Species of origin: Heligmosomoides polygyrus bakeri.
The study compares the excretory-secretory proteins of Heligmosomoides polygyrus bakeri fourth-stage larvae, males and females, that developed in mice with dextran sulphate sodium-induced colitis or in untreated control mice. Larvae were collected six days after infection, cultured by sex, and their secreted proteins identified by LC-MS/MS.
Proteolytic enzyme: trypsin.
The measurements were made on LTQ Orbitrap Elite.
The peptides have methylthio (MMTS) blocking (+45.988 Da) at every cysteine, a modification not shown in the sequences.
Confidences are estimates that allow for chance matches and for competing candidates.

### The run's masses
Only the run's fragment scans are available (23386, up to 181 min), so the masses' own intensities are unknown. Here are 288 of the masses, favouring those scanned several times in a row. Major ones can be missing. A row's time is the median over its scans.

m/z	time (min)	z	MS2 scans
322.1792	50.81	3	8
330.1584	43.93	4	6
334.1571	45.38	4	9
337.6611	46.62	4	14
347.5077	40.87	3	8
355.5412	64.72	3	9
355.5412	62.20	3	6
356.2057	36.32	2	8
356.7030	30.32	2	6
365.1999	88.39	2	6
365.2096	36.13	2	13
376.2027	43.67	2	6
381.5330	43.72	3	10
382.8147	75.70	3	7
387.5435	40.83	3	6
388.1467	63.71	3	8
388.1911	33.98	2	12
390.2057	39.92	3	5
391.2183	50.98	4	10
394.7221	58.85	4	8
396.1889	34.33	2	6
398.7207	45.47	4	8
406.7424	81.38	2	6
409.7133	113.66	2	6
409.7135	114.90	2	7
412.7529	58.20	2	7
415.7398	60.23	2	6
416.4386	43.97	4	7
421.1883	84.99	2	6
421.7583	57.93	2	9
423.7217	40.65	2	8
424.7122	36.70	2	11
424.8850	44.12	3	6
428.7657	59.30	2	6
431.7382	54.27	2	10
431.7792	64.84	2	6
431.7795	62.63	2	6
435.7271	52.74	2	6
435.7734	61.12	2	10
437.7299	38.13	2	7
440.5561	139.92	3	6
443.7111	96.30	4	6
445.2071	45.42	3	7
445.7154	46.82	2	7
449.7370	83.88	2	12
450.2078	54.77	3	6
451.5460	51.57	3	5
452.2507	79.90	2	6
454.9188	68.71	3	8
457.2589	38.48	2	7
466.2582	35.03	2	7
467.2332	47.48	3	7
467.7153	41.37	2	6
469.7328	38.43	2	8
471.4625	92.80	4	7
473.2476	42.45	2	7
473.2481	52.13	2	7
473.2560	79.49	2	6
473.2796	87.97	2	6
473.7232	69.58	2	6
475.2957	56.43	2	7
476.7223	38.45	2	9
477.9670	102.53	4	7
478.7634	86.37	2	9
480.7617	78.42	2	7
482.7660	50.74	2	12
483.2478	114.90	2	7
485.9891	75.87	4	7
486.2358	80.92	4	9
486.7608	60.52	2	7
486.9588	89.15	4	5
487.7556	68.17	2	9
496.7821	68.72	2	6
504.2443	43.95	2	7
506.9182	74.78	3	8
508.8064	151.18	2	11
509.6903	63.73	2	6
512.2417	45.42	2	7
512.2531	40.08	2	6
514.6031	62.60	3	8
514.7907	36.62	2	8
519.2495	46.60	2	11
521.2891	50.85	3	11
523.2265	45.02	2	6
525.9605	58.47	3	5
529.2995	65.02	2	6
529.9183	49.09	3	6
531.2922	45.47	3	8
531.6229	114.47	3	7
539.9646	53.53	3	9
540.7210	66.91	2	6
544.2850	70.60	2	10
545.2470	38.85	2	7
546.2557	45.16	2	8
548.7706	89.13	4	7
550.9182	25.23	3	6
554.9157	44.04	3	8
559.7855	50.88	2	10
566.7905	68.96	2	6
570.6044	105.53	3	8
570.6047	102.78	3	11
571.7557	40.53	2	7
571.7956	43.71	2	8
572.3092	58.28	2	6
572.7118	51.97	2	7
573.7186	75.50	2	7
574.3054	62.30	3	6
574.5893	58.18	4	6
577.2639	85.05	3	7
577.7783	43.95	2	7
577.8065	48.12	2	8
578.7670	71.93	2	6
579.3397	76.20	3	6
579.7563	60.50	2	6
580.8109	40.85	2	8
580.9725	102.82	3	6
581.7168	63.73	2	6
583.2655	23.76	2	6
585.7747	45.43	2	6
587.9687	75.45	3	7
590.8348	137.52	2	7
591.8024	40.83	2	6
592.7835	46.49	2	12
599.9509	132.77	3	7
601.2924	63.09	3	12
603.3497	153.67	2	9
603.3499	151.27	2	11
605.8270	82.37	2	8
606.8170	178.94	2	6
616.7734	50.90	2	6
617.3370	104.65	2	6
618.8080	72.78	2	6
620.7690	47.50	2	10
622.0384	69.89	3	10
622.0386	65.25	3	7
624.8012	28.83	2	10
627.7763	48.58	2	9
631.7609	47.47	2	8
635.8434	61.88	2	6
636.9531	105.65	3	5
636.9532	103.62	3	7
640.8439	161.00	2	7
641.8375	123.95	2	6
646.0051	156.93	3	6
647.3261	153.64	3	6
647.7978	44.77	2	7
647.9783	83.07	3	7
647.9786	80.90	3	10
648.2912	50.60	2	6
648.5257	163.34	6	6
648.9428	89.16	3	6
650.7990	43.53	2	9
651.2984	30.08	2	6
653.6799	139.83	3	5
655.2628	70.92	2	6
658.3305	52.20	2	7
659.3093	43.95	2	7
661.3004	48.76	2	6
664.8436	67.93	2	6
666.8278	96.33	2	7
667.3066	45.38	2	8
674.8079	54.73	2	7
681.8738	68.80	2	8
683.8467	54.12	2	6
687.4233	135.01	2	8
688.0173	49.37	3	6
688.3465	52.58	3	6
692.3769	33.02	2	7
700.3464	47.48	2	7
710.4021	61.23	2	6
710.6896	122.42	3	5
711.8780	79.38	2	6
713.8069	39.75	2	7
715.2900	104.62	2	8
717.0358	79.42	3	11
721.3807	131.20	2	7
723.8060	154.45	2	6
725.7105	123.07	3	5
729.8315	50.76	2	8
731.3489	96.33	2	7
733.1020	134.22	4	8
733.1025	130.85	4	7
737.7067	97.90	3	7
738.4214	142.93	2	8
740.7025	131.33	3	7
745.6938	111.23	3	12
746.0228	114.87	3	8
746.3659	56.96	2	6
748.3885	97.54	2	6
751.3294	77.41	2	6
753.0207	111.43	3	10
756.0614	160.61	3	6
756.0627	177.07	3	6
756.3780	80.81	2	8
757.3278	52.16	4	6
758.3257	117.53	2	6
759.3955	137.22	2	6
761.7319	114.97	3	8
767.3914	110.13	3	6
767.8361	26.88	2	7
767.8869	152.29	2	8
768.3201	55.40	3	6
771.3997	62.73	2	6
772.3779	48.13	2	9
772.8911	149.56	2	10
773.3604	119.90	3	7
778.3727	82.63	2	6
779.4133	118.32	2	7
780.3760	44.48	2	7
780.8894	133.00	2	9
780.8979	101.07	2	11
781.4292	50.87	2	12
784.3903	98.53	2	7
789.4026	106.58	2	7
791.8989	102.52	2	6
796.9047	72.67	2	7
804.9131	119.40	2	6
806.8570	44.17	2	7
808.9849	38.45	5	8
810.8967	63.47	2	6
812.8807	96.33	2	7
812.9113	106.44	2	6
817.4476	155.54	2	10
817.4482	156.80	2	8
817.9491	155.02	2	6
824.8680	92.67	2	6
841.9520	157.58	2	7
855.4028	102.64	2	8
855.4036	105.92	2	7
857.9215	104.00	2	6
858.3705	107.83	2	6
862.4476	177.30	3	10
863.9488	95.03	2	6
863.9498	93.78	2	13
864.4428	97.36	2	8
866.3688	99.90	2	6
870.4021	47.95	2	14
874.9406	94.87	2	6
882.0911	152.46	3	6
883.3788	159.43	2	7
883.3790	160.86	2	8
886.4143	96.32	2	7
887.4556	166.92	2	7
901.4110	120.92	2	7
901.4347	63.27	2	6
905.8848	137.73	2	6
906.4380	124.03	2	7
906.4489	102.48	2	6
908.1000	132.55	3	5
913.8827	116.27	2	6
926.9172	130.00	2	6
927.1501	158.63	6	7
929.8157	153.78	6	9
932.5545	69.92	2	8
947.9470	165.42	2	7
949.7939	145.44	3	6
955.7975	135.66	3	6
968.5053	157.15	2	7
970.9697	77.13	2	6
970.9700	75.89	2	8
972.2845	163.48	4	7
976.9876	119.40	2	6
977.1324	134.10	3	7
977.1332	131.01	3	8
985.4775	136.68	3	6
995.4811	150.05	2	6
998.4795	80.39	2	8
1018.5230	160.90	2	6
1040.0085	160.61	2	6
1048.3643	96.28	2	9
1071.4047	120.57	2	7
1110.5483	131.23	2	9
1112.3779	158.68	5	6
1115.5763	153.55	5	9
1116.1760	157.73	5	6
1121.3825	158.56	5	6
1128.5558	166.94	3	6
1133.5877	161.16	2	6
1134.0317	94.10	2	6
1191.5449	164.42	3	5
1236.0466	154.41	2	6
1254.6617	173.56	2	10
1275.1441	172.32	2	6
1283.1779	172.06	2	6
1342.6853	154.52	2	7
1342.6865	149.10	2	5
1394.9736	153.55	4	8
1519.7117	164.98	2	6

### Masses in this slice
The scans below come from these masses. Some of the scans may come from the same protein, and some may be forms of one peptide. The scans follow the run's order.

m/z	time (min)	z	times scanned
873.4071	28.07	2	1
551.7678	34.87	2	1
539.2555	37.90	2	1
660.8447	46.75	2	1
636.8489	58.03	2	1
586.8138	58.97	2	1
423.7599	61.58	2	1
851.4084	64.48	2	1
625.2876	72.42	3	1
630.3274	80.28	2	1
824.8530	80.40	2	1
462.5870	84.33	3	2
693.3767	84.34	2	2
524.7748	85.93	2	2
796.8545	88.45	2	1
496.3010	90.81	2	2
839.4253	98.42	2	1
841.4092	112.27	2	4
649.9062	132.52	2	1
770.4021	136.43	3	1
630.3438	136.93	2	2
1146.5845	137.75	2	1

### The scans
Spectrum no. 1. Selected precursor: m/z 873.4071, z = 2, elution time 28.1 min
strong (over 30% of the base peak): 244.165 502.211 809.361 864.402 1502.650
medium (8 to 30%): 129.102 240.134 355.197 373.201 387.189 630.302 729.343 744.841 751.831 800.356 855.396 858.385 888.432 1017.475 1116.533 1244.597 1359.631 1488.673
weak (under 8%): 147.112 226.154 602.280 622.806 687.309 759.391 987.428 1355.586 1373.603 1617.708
Fragment annotation:
m/z 129.102: y1-H2O
m/z 147.112: y1
m/z 226.154: y2-H2O
m/z 240.134: b2-H2O
m/z 244.165: y2
m/z 355.197: y3-H2O
m/z 387.189: b3
m/z 502.211: b4
m/z 622.806: y11^2
m/z 687.309: b12^2
m/z 729.343: b7
m/z 744.841: y13^2
m/z 751.831: b13^2
m/z 759.391: y6
m/z 800.356: b14^2
m/z 809.361: y14^2
m/z 858.385: b8
m/z 864.402: parent-H2O^2
m/z 888.432: y7
m/z 987.428: b9
m/z 1017.475: y8
m/z 1116.533: y9
m/z 1244.597: y11
m/z 1355.586: b12-H2O
m/z 1359.631: y12
m/z 1373.603: b12
m/z 1488.673: y13
m/z 1502.650: b13
m/z 1617.708: y14
Interpretation: KEEDGAVEEEKEEPK
Est. probability: 99%
Protein: HATPase_c domain-containing protein (A0A183GNL5)

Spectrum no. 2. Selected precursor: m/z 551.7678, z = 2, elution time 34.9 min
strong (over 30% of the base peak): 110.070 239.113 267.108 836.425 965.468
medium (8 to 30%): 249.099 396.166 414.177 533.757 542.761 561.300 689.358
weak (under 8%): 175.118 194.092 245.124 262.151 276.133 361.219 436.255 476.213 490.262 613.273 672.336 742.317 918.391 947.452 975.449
Fragment annotation:
m/z 110.070: H immonium
m/z 175.118: y1
m/z 239.113: a2
m/z 245.124: y2-NH3
m/z 249.099: b2-H2O
m/z 262.151: y2
m/z 267.108: b2
m/z 276.133: int(FQ)
m/z 361.219: y3
m/z 396.166: b3-H2O
m/z 414.177: b3
m/z 476.213: int(EFQA)
m/z 490.262: y4
m/z 542.761: parent-H2O^2
m/z 561.300: y5
m/z 613.273: b5
m/z 672.336: y6-NH3
m/z 689.358: y6
m/z 742.317: b6
m/z 836.425: y7
m/z 947.452: y8-H2O
m/z 965.468: y8
Interpretation: HEFQAEVSR
Est. probability: 99%
Protein: HATPase_c domain-containing protein (A0A183GNL5)

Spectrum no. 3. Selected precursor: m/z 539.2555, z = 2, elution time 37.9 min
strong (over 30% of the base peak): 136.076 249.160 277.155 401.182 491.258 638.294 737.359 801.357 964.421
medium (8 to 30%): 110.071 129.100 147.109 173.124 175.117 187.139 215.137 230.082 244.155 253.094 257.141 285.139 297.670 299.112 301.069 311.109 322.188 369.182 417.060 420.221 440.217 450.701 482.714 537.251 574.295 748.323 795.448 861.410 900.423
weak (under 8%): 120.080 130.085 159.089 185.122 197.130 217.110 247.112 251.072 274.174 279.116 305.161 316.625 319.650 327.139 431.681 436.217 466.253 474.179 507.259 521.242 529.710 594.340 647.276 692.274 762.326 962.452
Fragment annotation:
m/z 136.076: Y immonium
m/z 175.117: y1
m/z 249.160: a2
m/z 277.155: b2
m/z 311.109: int(YM(ox))
m/z 319.650: y6^2
m/z 369.182: y7-CH4SO^2
m/z 401.182: y7^2
m/z 420.221: y4
m/z 440.217: b3
m/z 482.714: y8^2
m/z 491.258: y5
m/z 507.259: parent-CH4SO^2
m/z 574.295: y6-CH4SO
m/z 638.294: y6
m/z 737.359: y7-CH4SO
m/z 801.357: y7
m/z 900.423: y8-CH4SO
m/z 964.421: y8
Interpretation: IYYM(ox)AGTSR
Est. probability: 99%
Protein: HATPase_c domain-containing protein (A0A183GNL5)

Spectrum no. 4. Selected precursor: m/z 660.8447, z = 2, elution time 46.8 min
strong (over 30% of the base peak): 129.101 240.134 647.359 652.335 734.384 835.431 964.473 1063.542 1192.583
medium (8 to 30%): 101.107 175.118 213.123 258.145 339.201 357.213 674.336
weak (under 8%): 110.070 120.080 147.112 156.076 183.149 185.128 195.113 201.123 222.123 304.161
Fragment annotation:
m/z 101.107: a1
m/z 120.080: F immonium
m/z 175.118: y1
m/z 240.134: b2-H2O
m/z 258.145: b2
m/z 304.161: y2
m/z 339.201: b3-H2O
m/z 357.213: b3
m/z 652.335: parent-NH3^2
m/z 674.336: b6
m/z 734.384: y6
m/z 835.431: y7
m/z 964.473: y8
m/z 1063.542: y9
m/z 1192.583: y10
Interpretation: KEVETSPFVER
Est. probability: 99%
Protein: HATPase_c domain-containing protein (A0A183GNL5)

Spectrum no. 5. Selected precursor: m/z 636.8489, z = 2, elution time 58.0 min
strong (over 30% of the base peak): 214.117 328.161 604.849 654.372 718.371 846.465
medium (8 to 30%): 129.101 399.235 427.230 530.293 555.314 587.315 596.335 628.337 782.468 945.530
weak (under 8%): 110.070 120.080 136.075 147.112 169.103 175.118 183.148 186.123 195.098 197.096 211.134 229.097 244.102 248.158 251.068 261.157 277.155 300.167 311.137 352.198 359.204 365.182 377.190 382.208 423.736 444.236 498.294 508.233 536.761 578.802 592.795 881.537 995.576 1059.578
Fragment annotation:
m/z 175.118: y1
m/z 186.123: a2
m/z 214.117: b2
m/z 300.167: a3
m/z 311.137: b3-NH3
m/z 328.161: b3
m/z 399.235: a4
m/z 423.736: y6^2
m/z 427.230: b4
m/z 444.236: y3-CH4SO
m/z 498.294: y8-CH4SO^2
m/z 508.233: y3
m/z 530.293: y8^2
m/z 555.314: y9-CH4SO^2
m/z 578.802: y9-NH3^2
m/z 587.315: y9^2
m/z 604.849: parent-CH4SO^2
m/z 628.337: parent-NH3^2
m/z 654.372: y5-CH4SO
m/z 718.371: y5
m/z 782.468: y6-CH4SO
m/z 846.465: y6
m/z 881.537: y7-CH4SO
m/z 945.530: y7
m/z 995.576: y8-CH4SO
m/z 1059.578: y8
Interpretation: VNNVKPIWM(ox)R
Est. probability: 99%
Protein: HATPase_c domain-containing protein (A0A183GNL5)

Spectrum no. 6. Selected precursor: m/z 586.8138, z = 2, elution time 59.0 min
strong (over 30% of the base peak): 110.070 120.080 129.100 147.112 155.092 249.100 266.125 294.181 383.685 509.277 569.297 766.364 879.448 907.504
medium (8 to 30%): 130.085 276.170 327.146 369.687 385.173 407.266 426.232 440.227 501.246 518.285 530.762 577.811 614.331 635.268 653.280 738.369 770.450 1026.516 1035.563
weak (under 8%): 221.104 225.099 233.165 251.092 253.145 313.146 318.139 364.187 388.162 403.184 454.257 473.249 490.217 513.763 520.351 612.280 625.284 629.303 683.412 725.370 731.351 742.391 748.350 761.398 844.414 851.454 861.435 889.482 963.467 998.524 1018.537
Fragment annotation:
m/z 110.070: H immonium
m/z 120.080: F immonium
m/z 130.085: y1-NH3
m/z 147.112: y1
m/z 225.099: int(HS)
m/z 249.100: b2-NH3
m/z 266.125: b2
m/z 276.170: y2-H2O
m/z 294.181: y2
m/z 318.139: b5-H2O^2
m/z 327.146: b5^2
m/z 364.187: int(SYI)
m/z 383.685: b6^2
m/z 385.173: b3-H2O
m/z 388.162: int(HSY)
m/z 403.184: b3
m/z 407.266: y3
m/z 440.227: b7^2
m/z 454.257: y7^2
m/z 490.217: b4
m/z 501.246: int(HSYI)
m/z 509.277: y8-H2O^2
m/z 513.763: b8^2
m/z 518.285: y8^2
m/z 520.351: y4
m/z 577.811: parent-H2O^2
m/z 625.284: a5
m/z 635.268: b5-H2O
m/z 653.280: b5
m/z 683.412: y5
m/z 738.369: a6
m/z 748.350: b6-H2O
m/z 766.364: b6
m/z 770.450: y6
m/z 851.454: a7
m/z 861.435: b7-H2O
m/z 879.448: b7
m/z 907.504: y7
m/z 998.524: a8
m/z 1018.537: y8-NH3
m/z 1026.516: b8
m/z 1035.563: y8
Interpretation: HQHSYIIFK
Est. probability: 99%
Protein: ADF-H domain-containing protein (HPBE_LOCUS12570, A0A3P8A8R3)

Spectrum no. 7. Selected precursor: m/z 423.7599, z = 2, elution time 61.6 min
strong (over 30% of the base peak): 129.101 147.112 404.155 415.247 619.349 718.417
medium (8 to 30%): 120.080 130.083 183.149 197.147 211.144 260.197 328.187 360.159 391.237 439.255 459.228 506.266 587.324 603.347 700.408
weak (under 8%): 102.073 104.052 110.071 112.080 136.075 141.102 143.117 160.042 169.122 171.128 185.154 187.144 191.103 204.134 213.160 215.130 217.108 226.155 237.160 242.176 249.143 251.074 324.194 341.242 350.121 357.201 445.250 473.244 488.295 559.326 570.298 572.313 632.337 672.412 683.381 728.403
Fragment annotation:
m/z 104.052: M immonium
m/z 129.101: y1-H2O
m/z 147.112: y1
m/z 211.144: b2-NH3
m/z 213.160: int(VL)
m/z 260.197: y2
m/z 328.187: int(VLD)
m/z 360.159: int(LDM)
m/z 391.237: y3
m/z 415.247: parent-NH3^2
m/z 439.255: b4-NH3
m/z 459.228: int(VLDM)
m/z 473.244: int(LDML)
m/z 506.266: y4
m/z 559.326: a5
m/z 570.298: b5-NH3
m/z 587.324: b5
m/z 619.349: y5
m/z 672.412: a6
m/z 683.381: b6-NH3
m/z 700.408: b6
m/z 718.417: y6
Interpretation: KVLDMLK
Est. probability: 99%
Protein: HATPase_c domain-containing protein (A0A183GNL5)

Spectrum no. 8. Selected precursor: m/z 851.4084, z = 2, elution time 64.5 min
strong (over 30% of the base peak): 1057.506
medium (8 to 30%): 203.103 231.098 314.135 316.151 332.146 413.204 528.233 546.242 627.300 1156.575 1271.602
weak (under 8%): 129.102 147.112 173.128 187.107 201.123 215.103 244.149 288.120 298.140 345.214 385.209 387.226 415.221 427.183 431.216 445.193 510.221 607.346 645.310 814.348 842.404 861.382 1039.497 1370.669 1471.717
Fragment annotation:
m/z 129.102: y1-H2O
m/z 147.112: y1
m/z 173.128: int(TV-CO)
m/z 187.107: int(VD-CO)
m/z 201.123: int(TV)
m/z 203.103: a2
m/z 215.103: int(VD)
m/z 231.098: b2
m/z 298.140: int(TVD-H2O)
m/z 314.135: b3-H2O
m/z 316.151: int(TVD)
m/z 332.146: b3
m/z 345.214: y3
m/z 413.204: b4-H2O
m/z 415.221: int(TVDV)
m/z 431.216: b4
m/z 445.193: int(ETVD)
m/z 528.233: b5-H2O
m/z 546.242: b5
m/z 627.300: b6-H2O
m/z 645.310: b6
m/z 842.404: parent-H2O^2
m/z 861.382: y7
m/z 1039.497: y9-H2O
m/z 1057.506: y9
m/z 1156.575: y10
m/z 1271.602: y11
m/z 1370.669: y12
m/z 1471.717: y13
Interpretation: TETVDVPVEEEETPK
Est. probability: 99%
Protein: HATPase_c domain-containing protein (A0A183GNL5)

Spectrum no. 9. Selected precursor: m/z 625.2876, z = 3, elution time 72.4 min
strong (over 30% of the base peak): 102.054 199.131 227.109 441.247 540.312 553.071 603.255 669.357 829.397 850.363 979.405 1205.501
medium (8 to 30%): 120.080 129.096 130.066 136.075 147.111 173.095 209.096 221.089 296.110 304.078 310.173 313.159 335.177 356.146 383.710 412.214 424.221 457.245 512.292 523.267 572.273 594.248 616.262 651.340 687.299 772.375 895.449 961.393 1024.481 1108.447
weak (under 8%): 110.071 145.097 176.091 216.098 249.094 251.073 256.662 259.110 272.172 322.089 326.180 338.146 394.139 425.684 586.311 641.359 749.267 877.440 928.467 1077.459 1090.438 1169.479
Fragment annotation:
m/z 102.054: E immonium
m/z 120.080: F immonium
m/z 136.075: Y immonium
m/z 147.111: y1
m/z 216.098: int(SQ)
m/z 310.173: y2
m/z 326.180: b6-H2O^2
m/z 356.146: int(EPE)
m/z 383.710: b7^2
m/z 424.221: b4-NH3
m/z 425.684: y6^2
m/z 441.247: b4
m/z 457.245: y3
m/z 540.312: b5
m/z 572.273: y4
m/z 594.248: y9-H2O^2
m/z 603.255: y9^2
m/z 641.359: a6
m/z 651.340: b6-H2O
m/z 669.357: b6
m/z 687.299: y5
m/z 749.267: int(PEEYDD)
m/z 850.363: y6
m/z 877.440: b8-H2O
m/z 895.449: b8
m/z 961.393: y7-H2O
m/z 979.405: y7
m/z 1090.438: y8-H2O
m/z 1108.447: y8
m/z 1205.501: y9
Interpretation: KPSQVEPEEYDDFYK
Est. probability: 99%
Protein: HATPase_c domain-containing protein (A0A183GNL5)

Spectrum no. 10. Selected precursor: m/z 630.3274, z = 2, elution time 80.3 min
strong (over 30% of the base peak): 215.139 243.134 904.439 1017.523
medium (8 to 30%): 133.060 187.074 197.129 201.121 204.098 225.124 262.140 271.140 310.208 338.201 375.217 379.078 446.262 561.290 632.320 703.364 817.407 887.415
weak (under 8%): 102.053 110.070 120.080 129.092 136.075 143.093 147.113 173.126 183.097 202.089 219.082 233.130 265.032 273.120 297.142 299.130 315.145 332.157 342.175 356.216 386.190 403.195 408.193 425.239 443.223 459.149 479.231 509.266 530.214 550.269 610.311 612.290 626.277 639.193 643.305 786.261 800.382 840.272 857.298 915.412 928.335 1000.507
Fragment annotation:
m/z 102.053: a1
m/z 147.113: y1
m/z 215.139: a2
m/z 225.124: b2-H2O
m/z 243.134: b2
m/z 262.140: y2
m/z 273.120: int(SNA)
m/z 356.216: b3
m/z 425.239: b4-H2O
m/z 446.262: y4
m/z 509.266: y10^2
m/z 561.290: y5
m/z 703.364: y7
m/z 800.382: y8-NH3
m/z 817.407: y8
m/z 887.415: y9-NH3
m/z 904.439: y9
m/z 1017.523: y10
Interpretation: ELISNAADALDK
Est. probability: 99%
Protein: HATPase_c domain-containing protein (A0A183GNL5)

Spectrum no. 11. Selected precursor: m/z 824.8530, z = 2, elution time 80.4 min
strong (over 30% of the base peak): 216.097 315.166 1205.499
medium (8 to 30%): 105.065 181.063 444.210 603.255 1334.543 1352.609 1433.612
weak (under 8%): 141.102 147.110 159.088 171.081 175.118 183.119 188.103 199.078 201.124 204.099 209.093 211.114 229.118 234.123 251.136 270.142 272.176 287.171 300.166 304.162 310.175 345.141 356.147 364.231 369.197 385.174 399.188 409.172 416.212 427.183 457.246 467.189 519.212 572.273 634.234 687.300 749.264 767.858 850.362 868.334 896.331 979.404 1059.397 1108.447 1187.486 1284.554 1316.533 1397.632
Relative to scan 9, this peptide measures about 225.15 Da lighter. The peaks in common include that scan's y3, y4, y5, y6, y7, y8, y9 and y9^2. Moved by the same mass: scan 9's b4 to 216.097 (b2 here), b5 to 315.166 (b3 here), b6 to 444.210 (b4 here).
Fragment annotation:
m/z 188.103: a2
m/z 201.124: int(VE-CO)
m/z 216.097: b2
m/z 229.118: int(VE)
m/z 287.171: a3
m/z 310.175: y2
m/z 315.166: b3
m/z 356.147: int(EPE)
m/z 416.212: a4
m/z 427.183: b4-NH3
m/z 444.210: b4
m/z 457.246: y3
m/z 519.212: int(PEEY)
m/z 572.273: y4
m/z 603.255: y9^2
m/z 634.234: int(PEEYD)
m/z 687.300: y5
m/z 749.264: int(PEEYDD)
m/z 850.362: y6
m/z 979.404: y7
m/z 1108.447: y8
m/z 1187.486: y9-H2O
m/z 1205.499: y9
m/z 1316.533: y10-H2O
m/z 1334.543: y10
m/z 1433.612: y11
Interpretation: SQVEPEEYDDFYK
Est. probability: 99%
Protein: HATPase_c domain-containing protein (A0A183GNL5)

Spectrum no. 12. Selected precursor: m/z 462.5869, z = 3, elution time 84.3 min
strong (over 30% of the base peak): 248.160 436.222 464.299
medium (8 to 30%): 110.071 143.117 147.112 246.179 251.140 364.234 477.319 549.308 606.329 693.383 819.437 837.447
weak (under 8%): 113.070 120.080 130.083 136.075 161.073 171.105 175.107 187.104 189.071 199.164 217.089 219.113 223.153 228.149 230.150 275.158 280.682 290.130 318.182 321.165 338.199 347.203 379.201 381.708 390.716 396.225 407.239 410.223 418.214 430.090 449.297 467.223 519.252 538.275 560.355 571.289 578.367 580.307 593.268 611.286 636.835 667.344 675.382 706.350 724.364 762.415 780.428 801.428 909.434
Fragment annotation:
m/z 110.071: H immonium
m/z 147.112: y1
m/z 161.073: int(GM-CO)
m/z 189.071: int(GM)
m/z 230.150: y2-H2O
m/z 248.160: y2
m/z 275.158: y5^2
m/z 280.682: b5-H2O^2
m/z 338.199: b6-H2O^2
m/z 347.203: b6^2
m/z 364.234: b3
m/z 379.201: y3
m/z 381.708: b7-H2O^2
m/z 390.716: b7^2
m/z 410.223: b8-H2O^2
m/z 418.214: y4-H2O
m/z 436.222: y4
m/z 467.223: int(HITD)
m/z 477.319: b4
m/z 549.308: y5
m/z 560.355: b5-H2O
m/z 571.289: y11-H2O^2
m/z 578.367: b5
m/z 606.329: y6
m/z 636.835: y12^2
m/z 675.382: b6-H2O
m/z 762.415: b7-H2O
m/z 780.428: b7
m/z 819.437: b8-H2O
m/z 837.447: b8
m/z 909.434: y9
Interpretation: LLHITDSGIGMTK
Est. probability: 99%
Protein: HATPase_c domain-containing protein (A0A183GNL5)

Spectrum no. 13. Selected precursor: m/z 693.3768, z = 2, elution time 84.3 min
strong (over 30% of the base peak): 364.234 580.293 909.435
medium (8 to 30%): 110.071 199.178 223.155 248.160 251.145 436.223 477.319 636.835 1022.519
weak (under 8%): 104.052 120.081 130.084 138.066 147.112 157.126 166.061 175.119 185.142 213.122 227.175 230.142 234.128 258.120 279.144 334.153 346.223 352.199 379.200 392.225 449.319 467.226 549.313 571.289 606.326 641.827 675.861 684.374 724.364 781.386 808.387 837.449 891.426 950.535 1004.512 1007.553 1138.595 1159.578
Same neutral mass as scan 12, in a different charge state and at about the same time. The peaks in common include that scan's y1, y2, y3, y4, y5, y6, y9 and y12^2.
Fragment annotation:
m/z 104.052: M immonium
m/z 110.071: H immonium
m/z 147.112: y1
m/z 199.178: a2
m/z 227.175: b2
m/z 248.160: y2
m/z 346.223: b3-H2O
m/z 352.199: int(HIT)
m/z 364.234: b3
m/z 379.200: y3
m/z 436.223: y4
m/z 467.226: int(HITD)
m/z 477.319: b4
m/z 549.313: y5
m/z 571.289: y11-H2O^2
m/z 580.293: y11^2
m/z 606.326: y6
m/z 636.835: y12^2
m/z 684.374: parent-H2O^2
m/z 808.387: y8
m/z 837.449: b8
m/z 891.426: y9-H2O
m/z 909.435: y9
m/z 950.535: b9
m/z 1004.512: y10-H2O
m/z 1007.553: b10
m/z 1022.519: y10
m/z 1138.595: b11
m/z 1159.578: y11
Interpretation: LLHITDSGIGMTK
Est. probability: 99%
Protein: HATPase_c domain-containing protein (A0A183GNL5)

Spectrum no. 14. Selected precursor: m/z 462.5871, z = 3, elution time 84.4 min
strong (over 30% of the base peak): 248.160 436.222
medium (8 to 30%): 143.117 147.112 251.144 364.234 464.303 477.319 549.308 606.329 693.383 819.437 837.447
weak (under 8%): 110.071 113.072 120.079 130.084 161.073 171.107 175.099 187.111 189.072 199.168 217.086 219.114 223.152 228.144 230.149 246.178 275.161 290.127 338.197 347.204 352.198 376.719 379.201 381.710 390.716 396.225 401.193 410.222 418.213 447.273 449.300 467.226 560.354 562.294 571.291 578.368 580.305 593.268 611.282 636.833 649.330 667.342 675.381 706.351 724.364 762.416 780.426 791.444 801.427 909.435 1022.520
Same neutral mass as scan 13, in a different charge state and at about the same time. Shared peaks include scan 13's y2, y3, y4, y5, y6, y9, y10 and y12^2.
Fragment annotation:
m/z 110.071: H immonium
m/z 130.084: y1-NH3
m/z 147.112: y1
m/z 230.149: y2-H2O
m/z 248.160: y2
m/z 338.197: b6-H2O^2
m/z 347.204: b6^2
m/z 352.198: int(HIT)
m/z 364.234: b3
m/z 379.201: y3
m/z 381.710: b7-H2O^2
m/z 390.716: b7^2
m/z 410.222: b8-H2O^2
m/z 418.213: y4-H2O
m/z 436.222: y4
m/z 467.226: int(HITD)
m/z 477.319: b4
m/z 549.308: y5
m/z 560.354: b5-H2O
m/z 571.291: y11-H2O^2
m/z 578.368: b5
m/z 606.329: y6
m/z 636.833: y12^2
m/z 675.381: b6-H2O
m/z 762.416: b7-H2O
m/z 780.426: b7
m/z 819.437: b8-H2O
m/z 837.447: b8
m/z 909.435: y9
m/z 1022.520: y10
Interpretation: LLHITDSGIGMTK
Est. probability: 99%
Protein: HATPase_c domain-containing protein (A0A183GNL5)

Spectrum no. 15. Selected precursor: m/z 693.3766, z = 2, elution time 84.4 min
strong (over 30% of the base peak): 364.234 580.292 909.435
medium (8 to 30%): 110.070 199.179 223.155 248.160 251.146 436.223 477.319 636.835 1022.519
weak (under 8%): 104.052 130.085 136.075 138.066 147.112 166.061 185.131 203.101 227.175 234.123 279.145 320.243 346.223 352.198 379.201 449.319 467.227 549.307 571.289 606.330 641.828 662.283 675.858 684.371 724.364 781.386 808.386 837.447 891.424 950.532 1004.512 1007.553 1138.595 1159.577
The same neutral mass as scan 12, in a different charge state and at about the same time. Recurring here: that scan's y1, y2, y3, y4, y5, y6, y9 and y12^2.
Fragment annotation:
m/z 104.052: M immonium
m/z 110.070: H immonium
m/z 130.085: y1-NH3
m/z 147.112: y1
m/z 199.179: a2
m/z 227.175: b2
m/z 248.160: y2
m/z 346.223: b3-H2O
m/z 352.198: int(HIT)
m/z 364.234: b3
m/z 379.201: y3
m/z 436.223: y4
m/z 467.227: int(HITD)
m/z 477.319: b4
m/z 549.307: y5
m/z 571.289: y11-H2O^2
m/z 580.292: y11^2
m/z 606.330: y6
m/z 636.835: y12^2
m/z 684.371: parent-H2O^2
m/z 808.386: y8
m/z 837.447: b8
m/z 891.424: y9-H2O
m/z 909.435: y9
m/z 950.532: b9
m/z 1004.512: y10-H2O
m/z 1007.553: b10
m/z 1022.519: y10
m/z 1138.595: b11
m/z 1159.577: y11
Interpretation: LLHITDSGIGMTK
Est. probability: 99%
Protein: HATPase_c domain-containing protein (A0A183GNL5)

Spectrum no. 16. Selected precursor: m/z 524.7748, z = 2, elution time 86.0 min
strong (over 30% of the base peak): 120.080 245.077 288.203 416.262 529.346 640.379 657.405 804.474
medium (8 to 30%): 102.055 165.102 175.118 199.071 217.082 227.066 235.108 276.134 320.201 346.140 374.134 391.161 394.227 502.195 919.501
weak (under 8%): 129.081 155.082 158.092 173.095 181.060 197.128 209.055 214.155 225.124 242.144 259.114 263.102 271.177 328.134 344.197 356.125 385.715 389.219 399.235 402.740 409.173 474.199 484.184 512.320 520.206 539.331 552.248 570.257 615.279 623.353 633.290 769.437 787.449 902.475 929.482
Fragment annotation:
m/z 102.055: a1
m/z 120.080: F immonium
m/z 158.092: y1-NH3
m/z 175.118: y1
m/z 217.082: a2
m/z 227.066: b2-H2O
m/z 235.108: int(DF-CO)
m/z 245.077: b2
m/z 263.102: int(DF)
m/z 271.177: y2-NH3
m/z 276.134: int(FQ)
m/z 288.203: y2
m/z 374.134: b3-H2O
m/z 389.219: int(FQL)
m/z 391.161: int(DFQ)
m/z 394.227: y6-NH3^2
m/z 399.235: y3-NH3
m/z 402.740: y6^2
m/z 416.262: y3
m/z 502.195: b4-H2O
m/z 512.320: y4-NH3
m/z 520.206: b4
m/z 529.346: y4
m/z 615.279: b5-H2O
m/z 633.290: b5
m/z 640.379: y5-NH3
m/z 657.405: y5
m/z 787.449: y6-NH3
m/z 804.474: y6
m/z 902.475: y7-NH3
m/z 919.501: y7
Interpretation: EDFQLQLR
Est. probability: 99%
Protein: Carboxylic ester hydrolase (ACE-1, F6LW93)

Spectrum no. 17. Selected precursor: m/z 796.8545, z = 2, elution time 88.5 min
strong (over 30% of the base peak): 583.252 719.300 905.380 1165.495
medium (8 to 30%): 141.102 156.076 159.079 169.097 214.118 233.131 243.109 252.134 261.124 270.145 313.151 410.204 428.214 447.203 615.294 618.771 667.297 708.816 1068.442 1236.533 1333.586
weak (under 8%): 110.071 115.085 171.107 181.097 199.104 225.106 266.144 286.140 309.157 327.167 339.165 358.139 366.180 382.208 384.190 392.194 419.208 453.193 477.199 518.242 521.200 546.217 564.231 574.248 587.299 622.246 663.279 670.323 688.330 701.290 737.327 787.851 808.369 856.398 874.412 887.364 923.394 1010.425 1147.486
Fragment annotation:
m/z 110.071: H immonium
m/z 141.102: int(PA-CO)
m/z 156.076: y1
m/z 159.079: b2
m/z 169.097: int(PA)
m/z 233.131: int(PY-CO)
m/z 243.109: y2
m/z 252.134: int(TPA-H2O)
m/z 261.124: int(PY)
m/z 270.145: int(TPA)
m/z 327.167: int(GTPA)
m/z 339.165: b4-H2O
m/z 358.139: y3
m/z 410.204: b5-H2O
m/z 428.214: b5
m/z 447.203: int(PYW)
m/z 453.193: y7^2
m/z 477.199: int(PTYD)
m/z 518.242: int(APYW)
m/z 521.200: y4
m/z 564.231: int(PTYDS)
m/z 574.248: y9-H2O^2
m/z 583.252: y9^2
m/z 615.294: int(PAPYW)
m/z 618.771: y10^2
m/z 622.246: y5
m/z 667.297: y11^2
m/z 670.323: b7-H2O
m/z 688.330: b7
m/z 701.290: y6-H2O
m/z 708.816: y12-H2O^2
m/z 719.300: y6
m/z 737.327: y13-H2O^2
m/z 787.851: parent-H2O^2
m/z 808.369: int(PYWPTY)
m/z 856.398: b8-H2O
m/z 874.412: b8
m/z 887.364: y7-H2O
m/z 905.380: y7
m/z 1068.442: y8
m/z 1147.486: y9-H2O
m/z 1165.495: y9
m/z 1236.533: y10
m/z 1333.586: y11
Interpretation: TGTPAPYWPTYDSH
Est. probability: 99%
Protein: Carboxylic ester hydrolase (ACE-1, F6LW93)

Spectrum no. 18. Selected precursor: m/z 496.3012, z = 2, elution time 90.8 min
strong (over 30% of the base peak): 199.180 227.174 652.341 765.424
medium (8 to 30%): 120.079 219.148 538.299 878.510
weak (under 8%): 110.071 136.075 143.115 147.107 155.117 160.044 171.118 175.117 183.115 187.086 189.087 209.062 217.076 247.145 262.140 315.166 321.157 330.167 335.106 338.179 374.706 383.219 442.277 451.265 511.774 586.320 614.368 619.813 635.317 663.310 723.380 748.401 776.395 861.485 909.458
Fragment annotation:
m/z 136.075: Y immonium
m/z 175.117: y1
m/z 199.180: a2
m/z 227.174: b2
m/z 315.166: int(INS)
m/z 321.157: y2-NH3
m/z 338.179: y2
m/z 374.706: y6-NH3^2
m/z 383.219: y6^2
m/z 451.265: y3
m/z 538.299: y4
m/z 635.317: y5-NH3
m/z 652.341: y5
m/z 748.401: y6-NH3
m/z 765.424: y6
m/z 861.485: y7-NH3
m/z 878.510: y7
Interpretation: LIINSLYR
Est. probability: 99%
Protein: HATPase_c domain-containing protein (A0A183GNL5)

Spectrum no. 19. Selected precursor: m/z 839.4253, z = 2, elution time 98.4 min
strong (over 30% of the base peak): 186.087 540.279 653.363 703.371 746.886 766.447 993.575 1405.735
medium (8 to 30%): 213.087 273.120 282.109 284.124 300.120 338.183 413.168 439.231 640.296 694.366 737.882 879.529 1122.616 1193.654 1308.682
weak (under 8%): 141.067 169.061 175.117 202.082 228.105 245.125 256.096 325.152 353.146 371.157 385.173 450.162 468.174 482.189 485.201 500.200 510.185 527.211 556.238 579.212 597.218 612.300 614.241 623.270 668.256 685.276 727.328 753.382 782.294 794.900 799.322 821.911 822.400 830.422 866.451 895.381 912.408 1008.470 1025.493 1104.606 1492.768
Fragment annotation:
m/z 169.061: b2-NH3
m/z 175.117: y1
m/z 186.087: b2
m/z 202.082: int(NS)
m/z 213.087: int(PD)
m/z 245.125: a3
m/z 256.096: b3-NH3
m/z 273.120: b3
m/z 282.109: int(SPD-H2O)
m/z 284.124: int(PDA)
m/z 300.120: int(SPD)
m/z 338.183: y2
m/z 353.146: b4-NH3
m/z 371.157: int(SPDA)
m/z 413.168: int(PDAE)
m/z 439.231: y3
m/z 468.174: b5-NH3
m/z 485.201: b5
m/z 527.211: int(PDAEN)
m/z 540.279: y4
m/z 556.238: b6
m/z 640.296: int(PDAENI)
m/z 653.363: y5
m/z 668.256: b7-NH3
m/z 685.276: b7
m/z 694.366: y12-H2O^2
m/z 703.371: y12^2
m/z 737.882: y13-H2O^2
m/z 746.886: y13^2
m/z 766.447: y6
m/z 782.294: b8-NH3
m/z 794.900: y14-H2O^2
m/z 799.322: b8
m/z 830.422: parent-H2O^2
m/z 879.529: y7
m/z 895.381: b9-NH3
m/z 912.408: b9
m/z 993.575: y8
m/z 1008.470: b10-NH3
m/z 1025.493: b10
m/z 1104.606: y9-H2O
m/z 1122.616: y9
m/z 1193.654: y10
m/z 1308.682: y11
m/z 1405.735: y12
m/z 1492.768: y13
Interpretation: ANSPDAENILLTTYR
Est. probability: 99%
Protein: Carboxylic ester hydrolase (ACE-1, F6LW93)

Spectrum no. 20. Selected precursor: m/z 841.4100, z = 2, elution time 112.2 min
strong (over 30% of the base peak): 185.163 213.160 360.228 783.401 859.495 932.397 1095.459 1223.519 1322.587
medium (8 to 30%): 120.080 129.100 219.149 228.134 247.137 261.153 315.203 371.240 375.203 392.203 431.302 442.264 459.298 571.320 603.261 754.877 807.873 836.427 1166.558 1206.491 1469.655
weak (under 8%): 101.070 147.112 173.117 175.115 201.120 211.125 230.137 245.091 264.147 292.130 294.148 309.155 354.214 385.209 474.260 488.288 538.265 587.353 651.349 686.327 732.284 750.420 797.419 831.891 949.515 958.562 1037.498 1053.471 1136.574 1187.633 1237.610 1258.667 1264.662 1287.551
Fragment annotation:
m/z 101.070: Q immonium
m/z 120.080: F immonium
m/z 185.163: a2
m/z 213.160: b2
m/z 228.134: int(VQ)
m/z 292.130: int(QY)
m/z 354.214: y3-NH3
m/z 360.228: b3
m/z 371.240: y3
m/z 375.203: int(FVQ)
m/z 392.203: y7^2
m/z 431.302: a4
m/z 459.298: b4
m/z 488.288: int(IFVQ)
m/z 538.265: int(FVQY)
m/z 571.320: y5
m/z 587.353: b5
m/z 603.261: y10-H2O^2
m/z 750.420: b6
m/z 783.401: y7
m/z 932.397: y8
m/z 1095.459: y9
m/z 1206.491: y10-NH3
m/z 1223.519: y10
m/z 1322.587: y11
m/z 1469.655: y12
Interpretation: VIFVQYCPDEAPVR
Est. probability: 99%
Protein: ADF-H domain-containing protein (HPBE_LOCUS12570, A0A3P8A8R3)

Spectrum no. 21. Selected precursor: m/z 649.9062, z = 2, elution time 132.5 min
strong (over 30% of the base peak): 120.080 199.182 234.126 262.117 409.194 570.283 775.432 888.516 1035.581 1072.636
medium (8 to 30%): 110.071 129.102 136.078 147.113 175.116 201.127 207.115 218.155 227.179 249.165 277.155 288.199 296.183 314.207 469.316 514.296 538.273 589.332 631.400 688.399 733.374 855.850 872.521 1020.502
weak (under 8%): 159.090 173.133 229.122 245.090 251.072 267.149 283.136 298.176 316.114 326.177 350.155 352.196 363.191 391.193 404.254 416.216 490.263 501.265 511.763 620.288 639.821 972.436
Fragment annotation: -
Interpretation: unidentified

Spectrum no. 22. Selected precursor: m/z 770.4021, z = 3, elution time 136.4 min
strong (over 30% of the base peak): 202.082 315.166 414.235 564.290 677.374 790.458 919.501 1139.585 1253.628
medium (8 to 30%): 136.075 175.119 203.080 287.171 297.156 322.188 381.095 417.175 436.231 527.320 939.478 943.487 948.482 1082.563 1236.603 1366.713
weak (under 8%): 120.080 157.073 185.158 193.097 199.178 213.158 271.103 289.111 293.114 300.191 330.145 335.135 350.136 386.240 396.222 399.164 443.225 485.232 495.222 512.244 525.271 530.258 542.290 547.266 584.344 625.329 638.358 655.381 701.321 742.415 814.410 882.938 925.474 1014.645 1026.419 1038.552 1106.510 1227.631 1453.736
Fragment annotation:
m/z 120.080: F immonium
m/z 136.075: Y immonium
m/z 175.119: y1
m/z 202.082: b2
m/z 213.158: int(LV)
m/z 287.171: a3
m/z 293.114: int(YE)
m/z 297.156: b3-H2O
m/z 300.191: int(SLV)
m/z 315.166: b3
m/z 322.188: y2
m/z 335.135: int(NGY)
m/z 350.136: int(GYE)
m/z 386.240: a4
m/z 396.222: b4-H2O
m/z 414.235: b4
m/z 436.231: y3
m/z 527.320: b5
m/z 547.266: y4-NH3
m/z 564.290: y4
m/z 584.344: b6
m/z 638.358: b7-NH3
m/z 655.381: b7
m/z 677.374: y5
m/z 742.415: b8
m/z 790.458: y6
m/z 882.938: y16-H2O^2
m/z 919.501: y7
m/z 925.474: b10-H2O
m/z 939.478: y17-H2O^2
m/z 943.487: b10
m/z 948.482: y17^2
m/z 1038.552: b11-H2O
m/z 1082.563: y8
m/z 1139.585: y9
m/z 1227.631: b13
m/z 1236.603: y10-NH3
m/z 1253.628: y10
m/z 1366.713: y11
m/z 1453.736: y12
Interpretation: NSLVIGASNSINGYELIQNFR
Est. probability: 99%
Protein: Carboxylic ester hydrolase (ACE-1, F6LW93)

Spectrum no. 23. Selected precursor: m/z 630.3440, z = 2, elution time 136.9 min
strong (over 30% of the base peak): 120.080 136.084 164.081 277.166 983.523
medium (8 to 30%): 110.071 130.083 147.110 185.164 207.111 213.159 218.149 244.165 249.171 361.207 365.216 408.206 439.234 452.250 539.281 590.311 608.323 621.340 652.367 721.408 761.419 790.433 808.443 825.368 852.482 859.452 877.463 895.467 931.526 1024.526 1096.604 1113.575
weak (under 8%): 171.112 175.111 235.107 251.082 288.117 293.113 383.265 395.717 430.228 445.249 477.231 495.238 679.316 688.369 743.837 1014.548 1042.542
Fragment annotation:
m/z 110.071: H immonium
m/z 120.080: F immonium
m/z 164.081: b1
m/z 207.111: int(SF-CO)
m/z 218.149: y2
m/z 235.107: int(SF)
m/z 249.171: a2
m/z 277.166: b2
m/z 361.207: b6^2
m/z 365.216: y3
m/z 395.717: b7-H2O^2
m/z 408.206: b3
m/z 439.234: b8-H2O^2
m/z 445.249: int(LMSL)
m/z 452.250: y4
m/z 477.231: b4-H2O
m/z 495.238: b4
m/z 539.281: y5
m/z 590.311: b5-H2O
m/z 608.323: b5
m/z 621.340: parent-H2O^2
m/z 652.367: y6
m/z 721.408: b6
m/z 790.433: b7-H2O
m/z 808.443: b7
m/z 852.482: y8
m/z 877.463: b8-H2O
m/z 895.467: b8
m/z 983.523: y9
m/z 1014.548: a9
m/z 1024.526: b9-H2O
m/z 1042.542: b9
m/z 1096.604: y10
m/z 1113.575: b10
Interpretation: (+26)-HLMSLISSFAK
Est. probability: 80%
Protein: Carboxylic ester hydrolase (ACE-1, F6LW93), if the peptide is right

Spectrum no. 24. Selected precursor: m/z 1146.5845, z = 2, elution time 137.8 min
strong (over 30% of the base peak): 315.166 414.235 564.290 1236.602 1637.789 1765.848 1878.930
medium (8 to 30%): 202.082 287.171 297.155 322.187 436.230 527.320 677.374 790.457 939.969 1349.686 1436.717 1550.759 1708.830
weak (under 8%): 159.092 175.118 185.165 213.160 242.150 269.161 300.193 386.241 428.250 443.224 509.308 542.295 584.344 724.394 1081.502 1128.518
Against scan 22, this peptide measures about 17.03 Da lighter. Shared peaks include scan 22's b5, b6, y1, y2, y3, y4, y5 and y6. Shifted by that mass, divided by the ion's charge: that scan's y10 to 1236.602, y11 to 1349.686, y12 to 1436.717, y17^2 to 939.969.
Fragment annotation:
m/z 175.118: y1
m/z 185.165: int(LV-CO)
m/z 202.082: b2
m/z 213.160: int(LV)
m/z 242.150: int(IQ)
m/z 287.171: a3
m/z 297.155: b3-H2O
m/z 300.193: int(SLV)
m/z 315.166: b3
m/z 322.187: y2
m/z 386.241: a4
m/z 414.235: b4
m/z 436.230: y3
m/z 509.308: b5-H2O
m/z 527.320: b5
m/z 564.290: y4
m/z 584.344: b6
m/z 677.374: y5
m/z 724.394: b8-H2O
m/z 790.457: y6
m/z 939.969: y17^2
m/z 1236.602: y10
m/z 1349.686: y11
m/z 1436.717: y12
m/z 1550.759: y13
m/z 1637.789: y14
m/z 1708.830: y15
m/z 1765.848: y16
m/z 1878.930: y17
Interpretation: NSLVIGASNSIN(-nh3)GYELIQNFR
Est. probability: 70%
Protein: Carboxylic ester hydrolase (ACE-1, F6LW93), if the peptide is right

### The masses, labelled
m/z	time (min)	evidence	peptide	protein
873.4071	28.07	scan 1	KEEDGAVEEEKEEPK	HATPase_c domain-containing protein (A0A183GNL5)
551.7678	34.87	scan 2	HEFQAEVSR	HATPase_c domain-containing protein (A0A183GNL5)
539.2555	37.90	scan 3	IYYM(ox)AGTSR	HATPase_c domain-containing protein (A0A183GNL5)
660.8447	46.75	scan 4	KEVETSPFVER	HATPase_c domain-containing protein (A0A183GNL5)
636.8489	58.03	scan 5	VNNVKPIWM(ox)R	HATPase_c domain-containing protein (A0A183GNL5)
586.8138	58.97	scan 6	HQHSYIIFK	ADF-H domain-containing protein (A0A3P8A8R3)
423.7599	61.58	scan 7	KVLDMLK	HATPase_c domain-containing protein (A0A183GNL5)
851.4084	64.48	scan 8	TETVDVPVEEEETPK	HATPase_c domain-containing protein (A0A183GNL5)
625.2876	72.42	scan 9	KPSQVEPEEYDDFYK	HATPase_c domain-containing protein (A0A183GNL5)
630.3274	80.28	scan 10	ELISNAADALDK	HATPase_c domain-containing protein (A0A183GNL5)
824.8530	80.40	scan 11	SQVEPEEYDDFYK	HATPase_c domain-containing protein (A0A183GNL5)
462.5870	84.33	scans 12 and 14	LLHITDSGIGMTK	HATPase_c domain-containing protein (A0A183GNL5)
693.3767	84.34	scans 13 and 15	LLHITDSGIGMTK	HATPase_c domain-containing protein (A0A183GNL5)
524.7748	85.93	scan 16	EDFQLQLR	ACE-1
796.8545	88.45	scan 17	TGTPAPYWPTYDSH	ACE-1
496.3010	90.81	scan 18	LIINSLYR	HATPase_c domain-containing protein (A0A183GNL5)
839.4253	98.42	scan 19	ANSPDAENILLTTYR	ACE-1
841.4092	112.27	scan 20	VIFVQYCPDEAPVR	ADF-H domain-containing protein (A0A3P8A8R3)
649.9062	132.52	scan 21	unlabelled	-
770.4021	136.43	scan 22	NSLVIGASNSINGYELIQNFR	ACE-1
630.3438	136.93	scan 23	(+26)-HLMSLISSFAK (uncertain)	ACE-1, if the peptide is right
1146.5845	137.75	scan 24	NSLVIGASNSIN(-nh3)GYELIQNFR (uncertain)	ACE-1, if the peptide is right

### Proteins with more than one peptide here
- Scans 1, 2, 3, 4, 5, 7, 8, 9, 10, 11, 12, 13, 14, 15 and 18: 12 peptides of HATPase_c domain-containing protein (A0A183GNL5). These scans cover residues 16-24, 28-35, 43-54, 84-96, 226-255, 269-293, 399-405 and 469-488 of its 721 residues.
- Scans 6 and 20: 2 peptides of ADF-H domain-containing protein (HPBE_LOCUS12570, A0A3P8A8R3). These scans cover residues 126-134 and 196-209 of its 256 residues.
- Scans 16, 17, 19 and 22: 4 peptides of Carboxylic ester hydrolase (ACE-1, F6LW93). These scans cover residues 401-415, 421-428, 524-537 and 540-560 of its 580 residues. Scans 23 and 24 may belong here too.